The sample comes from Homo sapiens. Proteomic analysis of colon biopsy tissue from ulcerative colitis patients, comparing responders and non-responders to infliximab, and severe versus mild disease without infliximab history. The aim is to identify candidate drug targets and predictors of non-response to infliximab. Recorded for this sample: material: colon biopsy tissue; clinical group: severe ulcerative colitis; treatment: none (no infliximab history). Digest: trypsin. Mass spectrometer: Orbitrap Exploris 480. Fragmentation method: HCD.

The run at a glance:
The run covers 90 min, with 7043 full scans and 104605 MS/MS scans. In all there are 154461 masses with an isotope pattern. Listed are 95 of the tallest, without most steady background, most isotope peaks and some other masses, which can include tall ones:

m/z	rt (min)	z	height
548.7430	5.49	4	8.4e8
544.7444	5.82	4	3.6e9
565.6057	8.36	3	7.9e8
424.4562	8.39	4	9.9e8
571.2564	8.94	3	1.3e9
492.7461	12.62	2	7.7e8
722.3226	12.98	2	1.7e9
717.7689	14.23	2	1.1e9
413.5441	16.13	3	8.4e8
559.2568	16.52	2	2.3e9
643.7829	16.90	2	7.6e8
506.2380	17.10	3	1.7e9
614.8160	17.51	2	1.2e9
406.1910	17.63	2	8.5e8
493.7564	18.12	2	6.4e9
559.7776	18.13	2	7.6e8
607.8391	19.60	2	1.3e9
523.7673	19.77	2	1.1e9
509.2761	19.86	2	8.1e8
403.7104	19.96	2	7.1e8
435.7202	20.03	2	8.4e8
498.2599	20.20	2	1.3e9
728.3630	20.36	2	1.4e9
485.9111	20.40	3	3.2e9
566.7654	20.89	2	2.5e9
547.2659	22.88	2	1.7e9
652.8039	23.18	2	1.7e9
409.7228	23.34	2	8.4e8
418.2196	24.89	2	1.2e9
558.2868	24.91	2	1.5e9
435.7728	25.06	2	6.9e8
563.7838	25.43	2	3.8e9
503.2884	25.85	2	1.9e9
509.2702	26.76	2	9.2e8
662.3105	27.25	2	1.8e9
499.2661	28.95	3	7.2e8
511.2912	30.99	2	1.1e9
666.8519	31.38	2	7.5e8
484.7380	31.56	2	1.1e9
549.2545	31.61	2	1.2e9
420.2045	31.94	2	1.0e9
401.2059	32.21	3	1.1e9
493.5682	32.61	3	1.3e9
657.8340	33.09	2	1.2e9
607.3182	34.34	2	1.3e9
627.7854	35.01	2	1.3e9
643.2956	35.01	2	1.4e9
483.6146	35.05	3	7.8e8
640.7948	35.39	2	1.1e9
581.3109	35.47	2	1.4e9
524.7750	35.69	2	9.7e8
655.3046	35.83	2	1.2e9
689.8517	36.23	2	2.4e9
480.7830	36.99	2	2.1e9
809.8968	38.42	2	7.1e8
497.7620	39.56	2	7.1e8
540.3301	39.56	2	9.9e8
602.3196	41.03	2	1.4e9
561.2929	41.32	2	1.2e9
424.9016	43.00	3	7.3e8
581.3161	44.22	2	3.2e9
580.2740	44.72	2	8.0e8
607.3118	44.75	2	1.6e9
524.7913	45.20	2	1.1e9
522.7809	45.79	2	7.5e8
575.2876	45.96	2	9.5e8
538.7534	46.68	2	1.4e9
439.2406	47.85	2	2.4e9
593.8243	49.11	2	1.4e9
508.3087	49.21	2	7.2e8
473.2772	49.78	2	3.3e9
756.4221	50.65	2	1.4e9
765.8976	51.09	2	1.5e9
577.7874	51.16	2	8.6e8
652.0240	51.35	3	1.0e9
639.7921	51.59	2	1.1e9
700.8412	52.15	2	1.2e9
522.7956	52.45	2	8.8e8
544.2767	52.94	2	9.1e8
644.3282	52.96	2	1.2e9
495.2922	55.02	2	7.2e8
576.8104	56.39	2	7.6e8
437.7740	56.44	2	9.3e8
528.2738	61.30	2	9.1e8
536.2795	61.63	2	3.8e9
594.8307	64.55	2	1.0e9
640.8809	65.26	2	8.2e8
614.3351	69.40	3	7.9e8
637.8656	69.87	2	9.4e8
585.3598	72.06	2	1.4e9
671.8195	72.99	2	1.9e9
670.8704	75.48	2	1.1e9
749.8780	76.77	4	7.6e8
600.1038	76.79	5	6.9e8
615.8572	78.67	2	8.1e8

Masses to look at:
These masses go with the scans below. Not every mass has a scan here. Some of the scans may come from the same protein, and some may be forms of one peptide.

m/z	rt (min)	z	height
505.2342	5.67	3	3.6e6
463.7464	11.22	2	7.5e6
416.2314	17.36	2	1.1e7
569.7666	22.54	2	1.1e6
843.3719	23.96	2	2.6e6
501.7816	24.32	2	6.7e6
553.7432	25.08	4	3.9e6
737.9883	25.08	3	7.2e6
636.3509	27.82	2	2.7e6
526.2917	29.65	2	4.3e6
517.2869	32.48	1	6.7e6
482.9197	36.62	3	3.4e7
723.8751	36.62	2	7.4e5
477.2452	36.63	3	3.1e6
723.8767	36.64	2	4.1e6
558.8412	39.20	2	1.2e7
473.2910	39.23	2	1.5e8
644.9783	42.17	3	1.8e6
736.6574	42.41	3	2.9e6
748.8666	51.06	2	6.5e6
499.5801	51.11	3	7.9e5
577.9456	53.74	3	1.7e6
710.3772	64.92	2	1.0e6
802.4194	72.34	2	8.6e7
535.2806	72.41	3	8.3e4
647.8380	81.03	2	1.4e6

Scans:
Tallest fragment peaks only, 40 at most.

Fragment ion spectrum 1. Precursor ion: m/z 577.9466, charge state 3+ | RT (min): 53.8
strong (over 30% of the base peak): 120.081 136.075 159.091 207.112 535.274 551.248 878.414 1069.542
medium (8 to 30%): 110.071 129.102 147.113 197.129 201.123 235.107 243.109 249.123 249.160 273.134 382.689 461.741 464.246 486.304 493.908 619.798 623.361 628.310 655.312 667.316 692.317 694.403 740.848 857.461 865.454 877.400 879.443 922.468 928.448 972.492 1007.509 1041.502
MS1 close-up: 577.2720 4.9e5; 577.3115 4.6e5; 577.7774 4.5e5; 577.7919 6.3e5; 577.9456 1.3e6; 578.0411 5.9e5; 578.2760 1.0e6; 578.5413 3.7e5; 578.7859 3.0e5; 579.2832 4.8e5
Best match: SFQNWPDYAHLTPR [firm, 99%]
Peaks accounted for: 110.07 is immonium H; 120.08 is immonium F; 136.08 is immonium Y; 159.09 is immonium W; 207.11 is a2; 235.11 is b2; 243.11 is internal QN; 486.30 is y4; 535.27 is y9²⁺; 619.80 is y10-NH3²⁺; 623.36 is y5; 628.31 is y10²⁺; 694.40 is y6; 740.85 is y12-NH3²⁺; 857.46 is y7; 972.49 is y8; 1069.54 is y9
Another precursor seems to contribute: GQHVTGSPFQFTVGPLGEGGAHK (4+, m/z 577.79): 147.11 is y1; 655.31 is y7; 667.32 is b7; 865.45 is y9; 922.47 is y10

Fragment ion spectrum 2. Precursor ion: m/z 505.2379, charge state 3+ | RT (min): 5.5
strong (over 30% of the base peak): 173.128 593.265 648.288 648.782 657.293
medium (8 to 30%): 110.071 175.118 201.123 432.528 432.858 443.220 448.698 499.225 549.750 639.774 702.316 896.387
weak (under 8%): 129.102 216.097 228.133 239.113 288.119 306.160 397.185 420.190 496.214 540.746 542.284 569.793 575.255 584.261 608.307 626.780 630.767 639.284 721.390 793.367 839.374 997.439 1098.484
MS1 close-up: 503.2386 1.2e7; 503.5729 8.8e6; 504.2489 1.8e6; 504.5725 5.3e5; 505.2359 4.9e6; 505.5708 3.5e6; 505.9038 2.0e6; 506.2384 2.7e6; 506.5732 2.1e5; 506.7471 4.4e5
Best match: TVQSTTGHC[Carbamidomethyl]VHMR [firm, 99%]
Peaks accounted for: 110.07 is immonium H; 173.13 is a2; 175.12 is y1; 201.12 is b2; 216.10 is internal QS; 228.13 is internal VQ; 306.16 is y2; 420.19 is y6²⁺; 443.22 is y3; 448.70 is y7²⁺; 499.23 is y8²⁺; 540.75 is y9-H2O²⁺; 542.28 is y4; 549.75 is y9²⁺; 584.26 is y10-H2O²⁺; 593.27 is y10²⁺; 648.29 is y11-H2O²⁺; 648.78 is y11-NH3²⁺; 657.29 is y11²⁺; 702.32 is y5; 839.37 is y6; 896.39 is y7; 997.44 is y8; 1098.48 is y9

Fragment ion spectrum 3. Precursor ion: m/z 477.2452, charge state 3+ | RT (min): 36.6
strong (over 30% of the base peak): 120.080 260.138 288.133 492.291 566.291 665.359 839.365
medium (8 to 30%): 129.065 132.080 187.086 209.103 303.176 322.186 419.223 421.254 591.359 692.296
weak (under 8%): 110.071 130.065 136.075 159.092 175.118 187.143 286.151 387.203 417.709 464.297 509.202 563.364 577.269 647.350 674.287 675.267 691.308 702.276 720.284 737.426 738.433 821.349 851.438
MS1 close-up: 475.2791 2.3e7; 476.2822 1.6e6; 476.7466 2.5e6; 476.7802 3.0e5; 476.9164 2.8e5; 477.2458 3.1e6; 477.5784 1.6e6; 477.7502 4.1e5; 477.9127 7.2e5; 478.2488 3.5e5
Best match: AHLVAVFN[Ammonia-loss]EYQR [fair, 75%] or none of these [speculative, 25%]
Peaks accounted for: 110.07 is immonium H; 120.08 is immonium F; 136.08 is immonium Y; 175.12 is y1; 209.10 is b2; 286.15 is y2-NH3; 303.18 is y2; 322.19 is b3; 421.25 is b4; 464.30 is a5; 492.29 is b5; 563.36 is a6; 577.27 is y4-H2O; 591.36 is b6; 674.29 is y5-H2O; 675.27 is y5-NH3; 692.30 is y5; 738.43 is b7; 821.35 is y6-H2O; 839.37 is y6

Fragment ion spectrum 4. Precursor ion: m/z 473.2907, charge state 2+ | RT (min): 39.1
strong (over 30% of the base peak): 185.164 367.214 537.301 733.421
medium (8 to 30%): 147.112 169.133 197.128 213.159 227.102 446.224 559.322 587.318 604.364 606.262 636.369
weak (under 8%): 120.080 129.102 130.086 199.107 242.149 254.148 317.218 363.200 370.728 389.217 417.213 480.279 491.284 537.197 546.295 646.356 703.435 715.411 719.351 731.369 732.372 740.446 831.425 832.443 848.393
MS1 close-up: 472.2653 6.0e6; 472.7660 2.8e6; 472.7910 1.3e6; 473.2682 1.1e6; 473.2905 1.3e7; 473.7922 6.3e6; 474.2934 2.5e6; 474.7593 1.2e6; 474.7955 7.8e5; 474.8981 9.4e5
Best match: LVPVGYGIK [firm, 99%]
Peaks accounted for: 129.10 is y1-H2O; 130.09 is y1-NH3; 147.11 is y1; 169.13 is internal VP-CO; 185.16 is a2; 197.13 is internal VP; 213.16 is b2; 254.15 is internal PVG; 317.22 is y3; 367.21 is y7²⁺; 417.21 is internal PVGY; 480.28 is y4; 537.30 is y5; 587.32 is internal PVGYGI; 636.37 is y6; 733.42 is y7
Another precursor seems to contribute: GALVLGSSLK (2+, m/z 472.79): 242.15 is b3; 491.28 is y5; 604.36 is y6; 703.44 is y7

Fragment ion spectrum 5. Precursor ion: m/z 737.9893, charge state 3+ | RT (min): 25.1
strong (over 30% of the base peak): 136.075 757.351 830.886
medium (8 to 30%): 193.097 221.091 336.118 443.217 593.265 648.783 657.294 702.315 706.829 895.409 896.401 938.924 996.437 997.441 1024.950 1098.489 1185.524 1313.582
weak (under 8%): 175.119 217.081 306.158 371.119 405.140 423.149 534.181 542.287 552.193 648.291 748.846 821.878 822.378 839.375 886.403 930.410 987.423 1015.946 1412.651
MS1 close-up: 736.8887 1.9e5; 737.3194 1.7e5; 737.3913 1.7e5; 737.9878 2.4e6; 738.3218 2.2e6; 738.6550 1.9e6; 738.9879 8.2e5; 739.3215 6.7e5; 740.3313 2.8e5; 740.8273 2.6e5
Against scan 2, the neutral mass is about 698.25 Da heavier. The peaks in common include that scan's y4, y5, y6, y7, y8, y9, y10²⁺ and y11²⁺.
Best match: YGDSEFTVQSTTGHC[Carbamidomethyl]VHMR [firm, 99%]
Peaks accounted for: 136.08 is immonium Y; 175.12 is y1; 193.10 is a2; 217.08 is internal SE; 221.09 is b2; 306.16 is y2; 336.12 is b3; 405.14 is b4-H2O; 423.15 is b4; 443.22 is y3; 534.18 is b5-H2O; 542.29 is y4; 552.19 is b5; 593.27 is y10²⁺; 648.29 is y11-H2O²⁺; 648.78 is y11-NH3²⁺; 657.29 is y11²⁺; 702.32 is y5; 706.83 is y12²⁺; 748.85 is y13-NH3²⁺; 757.35 is y13²⁺; 821.88 is y14-H2O²⁺; 822.38 is y14-NH3²⁺; 830.89 is y14²⁺; 839.38 is y6; 886.40 is y15-H2O²⁺; 895.41 is y15²⁺; 896.40 is y7; 930.41 is y16-NH3²⁺; 938.92 is y16²⁺; 987.42 is y17-H2O²⁺; 996.44 is y17²⁺; 997.44 is y8; 1015.95 is y18-H2O²⁺; 1024.95 is y18²⁺; 1098.49 is y9; 1185.52 is y10; 1313.58 is y11; 1412.65 is y12

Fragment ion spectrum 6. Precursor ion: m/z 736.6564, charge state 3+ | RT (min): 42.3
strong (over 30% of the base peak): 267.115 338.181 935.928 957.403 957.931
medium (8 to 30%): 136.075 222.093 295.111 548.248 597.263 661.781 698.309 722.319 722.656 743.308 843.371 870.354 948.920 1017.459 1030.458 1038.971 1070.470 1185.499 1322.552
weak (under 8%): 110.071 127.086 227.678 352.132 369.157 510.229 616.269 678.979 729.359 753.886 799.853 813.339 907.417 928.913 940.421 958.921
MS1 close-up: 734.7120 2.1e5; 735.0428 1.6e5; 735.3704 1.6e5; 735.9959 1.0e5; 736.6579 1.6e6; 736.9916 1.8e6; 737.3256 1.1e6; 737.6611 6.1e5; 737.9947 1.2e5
Best match: MYGK[Carbamyl]SLYHDISGDTSGDYR [good, 85%] or none of these [speculative, 15%]
Peaks accounted for: 110.07 is immonium H; 136.08 is immonium Y; 267.12 is a2; 295.11 is b2; 338.18 is y2; 352.13 is b3; 510.23 is y4; 597.26 is y5; 661.78 is y12²⁺; 698.31 is y6; 743.31 is y13²⁺; 799.85 is y14²⁺; 813.34 is y7; 843.37 is y15²⁺; 870.35 is y8; 928.91 is y16²⁺; 948.92 is y17-NH3²⁺; 1030.46 is y18-NH3²⁺; 1038.97 is y18²⁺; 1070.47 is y10; 1185.50 is y11; 1322.55 is y12

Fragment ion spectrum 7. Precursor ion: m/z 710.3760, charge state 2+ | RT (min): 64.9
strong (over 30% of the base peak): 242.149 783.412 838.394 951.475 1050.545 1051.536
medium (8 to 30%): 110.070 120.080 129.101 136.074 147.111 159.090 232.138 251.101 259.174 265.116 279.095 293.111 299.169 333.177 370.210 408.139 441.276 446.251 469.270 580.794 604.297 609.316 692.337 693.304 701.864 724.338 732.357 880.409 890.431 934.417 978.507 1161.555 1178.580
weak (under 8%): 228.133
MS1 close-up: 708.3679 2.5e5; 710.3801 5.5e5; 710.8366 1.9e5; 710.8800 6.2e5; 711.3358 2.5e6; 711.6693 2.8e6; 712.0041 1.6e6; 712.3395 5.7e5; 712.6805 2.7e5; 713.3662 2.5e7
Best match: AGLQVLNDYLADK [firm, 99%]
Peaks accounted for: 129.10 is y1-H2O; 136.07 is immonium Y; 147.11 is y1; 228.13 is internal QV; 242.15 is b3; 251.10 is internal DY-CO; 279.10 is internal DY; 299.17 is internal GLQ; 333.18 is y3; 370.21 is b4; 469.27 is b5; 580.79 is y10-H2O²⁺; 609.32 is y5; 701.86 is p-NH3²⁺; 724.34 is y6; 838.39 is y7; 951.48 is y8; 1050.55 is y9

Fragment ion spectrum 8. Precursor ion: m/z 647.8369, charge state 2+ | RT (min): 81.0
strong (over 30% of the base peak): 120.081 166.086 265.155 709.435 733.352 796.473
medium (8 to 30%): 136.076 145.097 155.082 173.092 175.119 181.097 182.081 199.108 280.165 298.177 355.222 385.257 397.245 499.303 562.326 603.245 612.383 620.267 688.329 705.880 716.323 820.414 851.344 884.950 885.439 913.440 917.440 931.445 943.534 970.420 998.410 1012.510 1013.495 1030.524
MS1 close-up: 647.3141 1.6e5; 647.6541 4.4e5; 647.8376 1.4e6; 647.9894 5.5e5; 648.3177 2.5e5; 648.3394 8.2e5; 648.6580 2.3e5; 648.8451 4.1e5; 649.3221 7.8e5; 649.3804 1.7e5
Best match: LDYNNIPTVVF [firm, 99%]
Peaks accounted for: 120.08 is immonium F; 136.08 is immonium Y; 166.09 is y1; 181.10 is internal PT-H2O; 199.11 is internal PT; 265.16 is y2; 280.17 is internal PTV-H2O; 298.18 is internal PTV; 397.25 is internal PTVV; 562.33 is y5; 603.25 is b5-NH3; 620.27 is b5; 716.32 is b6-NH3; 733.35 is b6; 913.44 is b8-H2O; 931.45 is b8; 1012.51 is b9-H2O; 1013.50 is b9-NH3; 1030.52 is b9

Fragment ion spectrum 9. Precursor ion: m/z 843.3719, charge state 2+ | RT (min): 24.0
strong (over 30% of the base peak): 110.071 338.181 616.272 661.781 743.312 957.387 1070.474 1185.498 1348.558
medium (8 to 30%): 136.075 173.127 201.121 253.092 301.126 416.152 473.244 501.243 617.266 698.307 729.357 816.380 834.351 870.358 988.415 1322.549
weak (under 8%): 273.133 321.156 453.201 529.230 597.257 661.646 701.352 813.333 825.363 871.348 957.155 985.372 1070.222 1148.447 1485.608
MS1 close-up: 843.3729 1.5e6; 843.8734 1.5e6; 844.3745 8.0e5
Compared with scan 6, the neutral mass is about 522.22 Da lighter. Shared peaks include scan 6's y6, y7, y8, y10, y11, y12, y12²⁺ and y13²⁺.
Best match: SLYHDISGDTSGDYR [firm, 99%]
Peaks accounted for: 110.07 is immonium H; 136.08 is immonium Y; 173.13 is a2; 201.12 is b2; 253.09 is internal HD; 273.13 is internal YH-CO; 301.13 is internal YH; 321.16 is y2-NH3; 338.18 is y2; 416.15 is internal YHD; 453.20 is y3; 501.24 is b4; 597.26 is y5; 616.27 is b5; 617.27 is b12²⁺; 661.78 is y12²⁺; 698.31 is y6; 729.36 is b6; 743.31 is y13²⁺; 813.33 is y7; 816.38 is b7; 870.36 is y8; 957.39 is y9; 1070.47 is y10; 1185.50 is y11; 1322.55 is y12; 1348.56 is b13; 1485.61 is y13

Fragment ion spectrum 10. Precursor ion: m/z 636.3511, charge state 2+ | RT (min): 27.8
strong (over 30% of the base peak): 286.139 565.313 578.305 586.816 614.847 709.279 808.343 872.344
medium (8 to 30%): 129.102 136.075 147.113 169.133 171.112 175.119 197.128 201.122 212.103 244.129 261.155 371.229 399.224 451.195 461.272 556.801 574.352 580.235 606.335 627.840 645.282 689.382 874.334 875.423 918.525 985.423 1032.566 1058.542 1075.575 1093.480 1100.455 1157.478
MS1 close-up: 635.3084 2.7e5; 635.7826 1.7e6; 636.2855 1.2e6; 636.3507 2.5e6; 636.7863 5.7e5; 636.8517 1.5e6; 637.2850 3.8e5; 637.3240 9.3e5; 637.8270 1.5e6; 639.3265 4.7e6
Best match: VPNTK[Carbamyl]DLSLNK [tentative, 60%] or [Carbamyl]-VPNTKDLSLNK [speculative, 5%] or none of these [speculative, 35%]
The peaks do not settle the modification site.
Peaks accounted for (first sequence): 129.10 is y1-H2O; 147.11 is y1; 169.13 is a2; 197.13 is b2; 244.13 is y2-NH3; 261.16 is y2; 461.27 is y4; 565.31 is b5-H2O; 574.35 is y5; 578.31 is y10-NH3²⁺; 586.82 is y10²⁺; 627.84 is p-NH3²⁺; 689.38 is y6; 1058.54 is y9-NH3; 1075.58 is y9

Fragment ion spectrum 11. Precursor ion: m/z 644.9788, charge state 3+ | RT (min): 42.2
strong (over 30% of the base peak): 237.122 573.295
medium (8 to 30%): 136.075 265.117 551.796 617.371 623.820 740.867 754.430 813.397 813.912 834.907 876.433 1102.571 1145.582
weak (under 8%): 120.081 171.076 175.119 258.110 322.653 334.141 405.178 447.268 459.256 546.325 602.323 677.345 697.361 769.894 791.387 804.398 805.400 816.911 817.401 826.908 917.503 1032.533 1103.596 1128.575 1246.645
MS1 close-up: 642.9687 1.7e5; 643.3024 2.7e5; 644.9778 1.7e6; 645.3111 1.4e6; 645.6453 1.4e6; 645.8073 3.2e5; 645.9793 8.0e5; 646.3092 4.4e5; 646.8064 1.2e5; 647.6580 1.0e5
Best match: TYSTSFTPMYHAVTK[Carbamyl]R [good, 85%] or none of these [speculative, 15%]
Peaks accounted for: 120.08 is immonium F; 136.08 is immonium Y; 175.12 is y1; 237.12 is a2; 265.12 is b2; 334.14 is b3-H2O; 447.27 is y3; 459.26 is y7²⁺; 573.30 is y9²⁺; 617.37 is y5; 623.82 is y10²⁺; 697.36 is y11²⁺; 740.87 is y12²⁺; 754.43 is y6; 791.39 is y13²⁺; 834.91 is y14²⁺; 917.50 is y7; 1128.58 is y9-NH3; 1145.58 is y9; 1246.65 is y10

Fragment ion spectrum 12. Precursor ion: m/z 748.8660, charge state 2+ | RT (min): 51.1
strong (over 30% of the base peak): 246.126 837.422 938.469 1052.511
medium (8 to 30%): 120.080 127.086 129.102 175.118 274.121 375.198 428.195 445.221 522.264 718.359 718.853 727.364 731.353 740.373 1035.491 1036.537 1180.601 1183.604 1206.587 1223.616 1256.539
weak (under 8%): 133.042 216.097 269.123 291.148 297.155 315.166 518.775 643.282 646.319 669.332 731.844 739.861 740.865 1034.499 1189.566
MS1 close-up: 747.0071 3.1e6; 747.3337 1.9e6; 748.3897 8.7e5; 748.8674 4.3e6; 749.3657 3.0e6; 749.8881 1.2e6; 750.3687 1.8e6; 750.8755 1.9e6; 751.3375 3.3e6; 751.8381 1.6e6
Best match: C[Carbamidomethyl]LK[Carbamyl]NTPAFFAER [good, 90%]
Peaks accounted for: 120.08 is immonium F; 133.04 is a1; 175.12 is y1; 216.10 is internal NT; 246.13 is a2; 274.12 is b2; 375.20 is y3; 428.20 is b3-NH3; 445.22 is b3; 522.26 is y4; 643.28 is b5-NH3; 669.33 is y5; 739.86 is p-H2O²⁺; 740.37 is y6; 837.42 is y7; 938.47 is y8; 1034.50 is y9-H2O; 1035.49 is y9-NH3; 1052.51 is y9; 1206.59 is y10-NH3; 1223.62 is y10

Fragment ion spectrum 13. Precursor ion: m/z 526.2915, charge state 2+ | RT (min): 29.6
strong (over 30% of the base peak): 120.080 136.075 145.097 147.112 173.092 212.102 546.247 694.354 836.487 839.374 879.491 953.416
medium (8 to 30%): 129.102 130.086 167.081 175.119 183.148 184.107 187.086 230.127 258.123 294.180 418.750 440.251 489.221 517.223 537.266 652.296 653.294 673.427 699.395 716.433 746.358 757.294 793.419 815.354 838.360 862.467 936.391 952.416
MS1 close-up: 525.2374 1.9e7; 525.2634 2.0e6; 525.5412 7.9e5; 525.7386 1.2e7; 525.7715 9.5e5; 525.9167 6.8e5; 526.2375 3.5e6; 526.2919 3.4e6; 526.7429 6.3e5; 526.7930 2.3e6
Best match: TAYGK[Carbamyl]DLIK [tentative, 40%] or none of these [tentative, 60%]
Peaks accounted for: 129.10 is y1-H2O; 130.09 is y1-NH3; 136.08 is immonium Y; 145.10 is a2; 147.11 is y1; 173.09 is b2; 440.25 is y7²⁺; 699.40 is y6-NH3; 716.43 is y6; 862.47 is y7-NH3; 879.49 is y7

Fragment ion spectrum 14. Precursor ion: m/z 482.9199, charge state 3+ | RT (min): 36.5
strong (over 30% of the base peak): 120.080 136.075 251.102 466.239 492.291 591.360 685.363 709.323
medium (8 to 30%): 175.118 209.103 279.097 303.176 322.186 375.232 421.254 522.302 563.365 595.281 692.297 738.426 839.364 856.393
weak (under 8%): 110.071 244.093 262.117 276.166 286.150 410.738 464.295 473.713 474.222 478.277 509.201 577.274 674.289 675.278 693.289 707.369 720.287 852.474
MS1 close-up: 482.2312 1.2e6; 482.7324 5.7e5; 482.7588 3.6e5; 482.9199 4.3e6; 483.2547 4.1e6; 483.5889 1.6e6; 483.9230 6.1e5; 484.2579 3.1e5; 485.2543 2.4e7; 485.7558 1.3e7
Best match: AHLVAVFNEYQR [firm, 99%]
Peaks accounted for: 110.07 is immonium H; 120.08 is immonium F; 136.08 is immonium Y; 175.12 is y1; 209.10 is b2; 244.09 is internal NE; 262.12 is internal FN; 286.15 is y2-NH3; 303.18 is y2; 322.19 is b3; 421.25 is b4; 464.30 is a5; 466.24 is y3; 492.29 is b5; 563.37 is a6; 577.27 is y4-H2O; 591.36 is b6; 595.28 is y4; 692.30 is y5-NH3; 709.32 is y5; 738.43 is b7; 839.36 is y6-NH3; 852.47 is b8; 856.39 is y6

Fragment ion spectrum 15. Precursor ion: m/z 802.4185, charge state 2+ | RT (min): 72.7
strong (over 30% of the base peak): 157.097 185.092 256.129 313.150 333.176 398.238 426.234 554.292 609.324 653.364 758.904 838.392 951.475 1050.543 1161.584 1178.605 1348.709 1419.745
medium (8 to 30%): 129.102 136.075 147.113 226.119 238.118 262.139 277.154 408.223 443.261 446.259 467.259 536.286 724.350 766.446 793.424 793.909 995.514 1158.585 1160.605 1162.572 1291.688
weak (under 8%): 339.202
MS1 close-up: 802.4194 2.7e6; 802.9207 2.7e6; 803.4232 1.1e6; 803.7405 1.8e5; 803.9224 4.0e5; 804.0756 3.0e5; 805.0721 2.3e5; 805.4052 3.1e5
Against scan 7, the neutral mass is about 184.09 Da heavier. Recurring here: that scan's y1, y3, y5, y6, y7, y8 and y9. Shifted by that mass: scan 7's b3 to 426.23 (b5 here), b4 to 554.29 (b6 here), b5 to 653.36 (b7 here).
Best match: SPAGLQVLNDYLADK [firm, 99%]
Peaks accounted for: 129.10 is y1-H2O; 136.08 is immonium Y; 147.11 is y1; 157.10 is a2; 185.09 is b2; 226.12 is internal PAG; 238.12 is b3-H2O; 256.13 is b3; 262.14 is y2; 277.15 is internal YL; 313.15 is b4; 333.18 is y3; 339.20 is internal PAGL; 398.24 is a5; 408.22 is b5-H2O; 426.23 is b5; 446.26 is y4; 467.26 is internal PAGLQ; 536.29 is b6-H2O; 554.29 is b6; 609.32 is y5; 653.36 is b7; 724.35 is y6; 758.90 is y14²⁺; 766.45 is b8; 793.91 is p-NH3²⁺; 838.39 is y7; 951.48 is y8; 995.51 is b10; 1050.54 is y9; 1158.59 is b11; 1161.58 is y10-NH3; 1178.61 is y10; 1291.69 is y11; 1348.71 is y12; 1419.75 is y13

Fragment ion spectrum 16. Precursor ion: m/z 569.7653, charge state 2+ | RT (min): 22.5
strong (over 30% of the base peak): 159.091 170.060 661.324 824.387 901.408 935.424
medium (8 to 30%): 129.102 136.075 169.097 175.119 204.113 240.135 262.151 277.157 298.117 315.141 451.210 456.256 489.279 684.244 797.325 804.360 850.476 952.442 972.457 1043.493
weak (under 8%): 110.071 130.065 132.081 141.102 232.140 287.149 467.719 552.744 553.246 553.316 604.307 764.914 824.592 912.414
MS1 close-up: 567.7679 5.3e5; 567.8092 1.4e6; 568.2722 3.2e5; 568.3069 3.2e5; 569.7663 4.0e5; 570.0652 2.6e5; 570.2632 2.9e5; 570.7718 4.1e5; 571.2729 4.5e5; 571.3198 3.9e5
Best match: WQYGDSAVGR [firm, 99%]
Peaks accounted for: 136.08 is immonium Y; 159.09 is immonium W; 175.12 is y1; 232.14 is y2; 287.15 is a2; 298.12 is b2-NH3; 315.14 is b2; 467.72 is y9-H2O²⁺; 489.28 is y5; 604.31 is y6; 661.32 is y7; 824.39 is y8; 935.42 is y9-NH3; 952.44 is y9

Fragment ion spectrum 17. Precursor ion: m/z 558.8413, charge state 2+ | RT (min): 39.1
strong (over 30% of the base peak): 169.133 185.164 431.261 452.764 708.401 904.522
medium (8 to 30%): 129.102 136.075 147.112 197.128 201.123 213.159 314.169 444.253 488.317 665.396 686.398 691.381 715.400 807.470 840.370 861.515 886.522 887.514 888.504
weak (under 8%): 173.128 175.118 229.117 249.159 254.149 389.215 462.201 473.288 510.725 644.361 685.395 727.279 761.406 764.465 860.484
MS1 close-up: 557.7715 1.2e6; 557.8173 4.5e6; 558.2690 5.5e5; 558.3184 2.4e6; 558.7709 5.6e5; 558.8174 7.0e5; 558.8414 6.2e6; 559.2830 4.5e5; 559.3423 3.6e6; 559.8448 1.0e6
Against scan 4, this peptide measures about 171.10 Da heavier. Recurring here: that scan's b2 and y1. Moved by the same mass, divided by the ion's charge: that scan's y3 to 488.32 (y4 here), y5 to 708.40 (y6 here), y6 to 807.47 (y7 here), y7 to 904.52 (y8 here), y7²⁺ to 452.76 (y8²⁺ here).
Best match: LVPVGYGIK[Carbamyl]K [good, 90%]
Peaks accounted for: 129.10 is y1-H2O; 136.08 is immonium Y; 147.11 is y1; 169.13 is internal VP-CO; 185.16 is a2; 197.13 is internal VP; 213.16 is b2; 254.15 is internal PVG; 444.25 is y8-NH3²⁺; 452.76 is y8²⁺; 488.32 is y4; 691.38 is y6-NH3; 708.40 is y6; 807.47 is y7; 904.52 is y8

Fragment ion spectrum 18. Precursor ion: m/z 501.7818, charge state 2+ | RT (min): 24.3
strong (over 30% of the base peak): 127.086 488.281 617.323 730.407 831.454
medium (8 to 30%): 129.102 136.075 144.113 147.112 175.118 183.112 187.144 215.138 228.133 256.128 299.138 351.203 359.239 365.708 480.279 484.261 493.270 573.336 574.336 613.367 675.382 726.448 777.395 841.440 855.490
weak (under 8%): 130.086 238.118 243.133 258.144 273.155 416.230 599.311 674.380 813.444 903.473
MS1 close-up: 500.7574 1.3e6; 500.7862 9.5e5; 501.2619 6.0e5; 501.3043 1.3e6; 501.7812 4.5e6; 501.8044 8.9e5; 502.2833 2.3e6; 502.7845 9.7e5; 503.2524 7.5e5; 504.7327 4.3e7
Best match: K[Carbamyl]TLEEAIR [fair, 80%] or [Carbamyl]-KTLEEAIR [speculative, 10%]
The peaks do not settle the modification site.
Peaks accounted for (first sequence): 144.11 is a1; 175.12 is y1; 187.14 is internal TL-CO; 215.14 is internal TL; 243.13 is internal LE; 256.13 is b2-NH3; 258.14 is b4²⁺; 273.16 is b2; 359.24 is y3; 365.71 is y6²⁺; 416.23 is y7²⁺; 488.28 is y4; 493.27 is p-NH3²⁺; 599.31 is y5-H2O; 617.32 is y5; 730.41 is y6; 813.44 is y7-H2O; 831.45 is y7

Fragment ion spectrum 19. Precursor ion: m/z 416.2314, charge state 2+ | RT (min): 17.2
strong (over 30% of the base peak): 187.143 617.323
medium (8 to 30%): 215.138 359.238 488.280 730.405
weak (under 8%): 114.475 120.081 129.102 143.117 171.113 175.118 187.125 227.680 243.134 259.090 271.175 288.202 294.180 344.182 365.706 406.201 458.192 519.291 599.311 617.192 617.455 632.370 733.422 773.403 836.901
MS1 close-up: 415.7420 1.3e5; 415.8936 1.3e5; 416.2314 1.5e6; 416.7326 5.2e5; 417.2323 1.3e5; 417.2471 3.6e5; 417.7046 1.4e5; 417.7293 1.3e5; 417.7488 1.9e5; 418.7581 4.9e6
Best match: TLEEAIR [firm, 98%]
Peaks accounted for: 175.12 is y1; 187.14 is a2; 215.14 is b2; 243.13 is internal LE; 259.09 is internal EE; 271.18 is y2-NH3; 288.20 is y2; 344.18 is b3; 359.24 is y3; 365.71 is y6²⁺; 488.28 is y4; 599.31 is y5-H2O; 617.32 is y5; 730.41 is y6

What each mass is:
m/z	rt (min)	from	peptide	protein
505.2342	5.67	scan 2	TVQSTTGHC[Carbamidomethyl]VHMR	HNRNPF
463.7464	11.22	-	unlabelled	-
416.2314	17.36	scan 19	TLEEAIR	ANXA11 (or a close relative)
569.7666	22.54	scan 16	WQYGDSAVGR	XIAP
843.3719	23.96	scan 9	SLYHDISGDTSGDYR	ANXA11
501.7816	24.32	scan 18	K[Carbamyl]TLEEAIR (site uncertain)	ANXA11
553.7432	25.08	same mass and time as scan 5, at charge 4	YGDSEFTVQSTTGHC[Carbamidomethyl]VHMR	HNRNPF
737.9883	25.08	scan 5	YGDSEFTVQSTTGHC[Carbamidomethyl]VHMR	HNRNPF
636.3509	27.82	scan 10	VPNTK[Carbamyl]DLSLNK (uncertain)	GSR, if the peptide is right
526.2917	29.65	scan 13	TAYGK[Carbamyl]DLIK (only a guess)	ANXA11, if the peptide is right
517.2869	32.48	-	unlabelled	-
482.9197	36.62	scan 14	AHLVAVFNEYQR	ANXA11
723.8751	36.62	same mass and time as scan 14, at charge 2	AHLVAVFNEYQR	ANXA11
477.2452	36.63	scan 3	AHLVAVFN[Ammonia-loss]EYQR (uncertain)	ANXA11, if the peptide is right
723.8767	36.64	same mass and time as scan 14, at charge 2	AHLVAVFNEYQR	ANXA11
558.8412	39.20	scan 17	LVPVGYGIK[Carbamyl]K	EEF1B2
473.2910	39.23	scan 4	LVPVGYGIK	EEF1B2
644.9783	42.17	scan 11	TYSTSFTPMYHAVTK[Carbamyl]R	GSR
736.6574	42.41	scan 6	MYGK[Carbamyl]SLYHDISGDTSGDYR	ANXA11
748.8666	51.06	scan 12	C[Carbamidomethyl]LK[Carbamyl]NTPAFFAER	ANXA11
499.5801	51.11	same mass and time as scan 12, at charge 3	C[Carbamidomethyl]LK[Carbamyl]NTPAFFAER	ANXA11
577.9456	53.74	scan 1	SFQNWPDYAHLTPR	XIAP
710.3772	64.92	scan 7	AGLQVLNDYLADK	EEF1B2
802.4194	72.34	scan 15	SPAGLQVLNDYLADK	EEF1B2
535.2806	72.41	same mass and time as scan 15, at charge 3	SPAGLQVLNDYLADK	EEF1B2
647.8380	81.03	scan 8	LDYNNIPTVVF	GSR

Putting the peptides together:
- Scans 1 and 16: 2 peptides of E3 ubiquitin-protein ligase XIAP (XIAP, P98170). These scans cover residues 73-82 and 169-182 of its 497 residues.
- Scans 2 and 5: 2 peptides of Heterogeneous nuclear ribonucleoprotein F (HNRNPF, P52597). These scans cover residues 276-294 of its 415 residues.
- Scans 4, 7, 15 and 17: 4 peptides of Elongation factor 1-beta (EEF1B2, P24534). These scans cover residues 8-22 and 177-186 of its 225 residues.
- Scans 6, 9, 12, 14, 18 and 19: 6 peptides of Annexin A11 (ANXA11, P50995). These scans cover residues 320-327, 389-400, 428-439 and 476-494 of its 505 residues. 1 of the peptides could also come from a close relative. Scans 3 and 13 may belong here too.
- Scans 8 and 11: 2 peptides of Glutathione reductase, mitochondrial (GSR, P00390). These scans cover residues 406-416 and 442-457 of its 522 residues. Scan 10 may belong here too.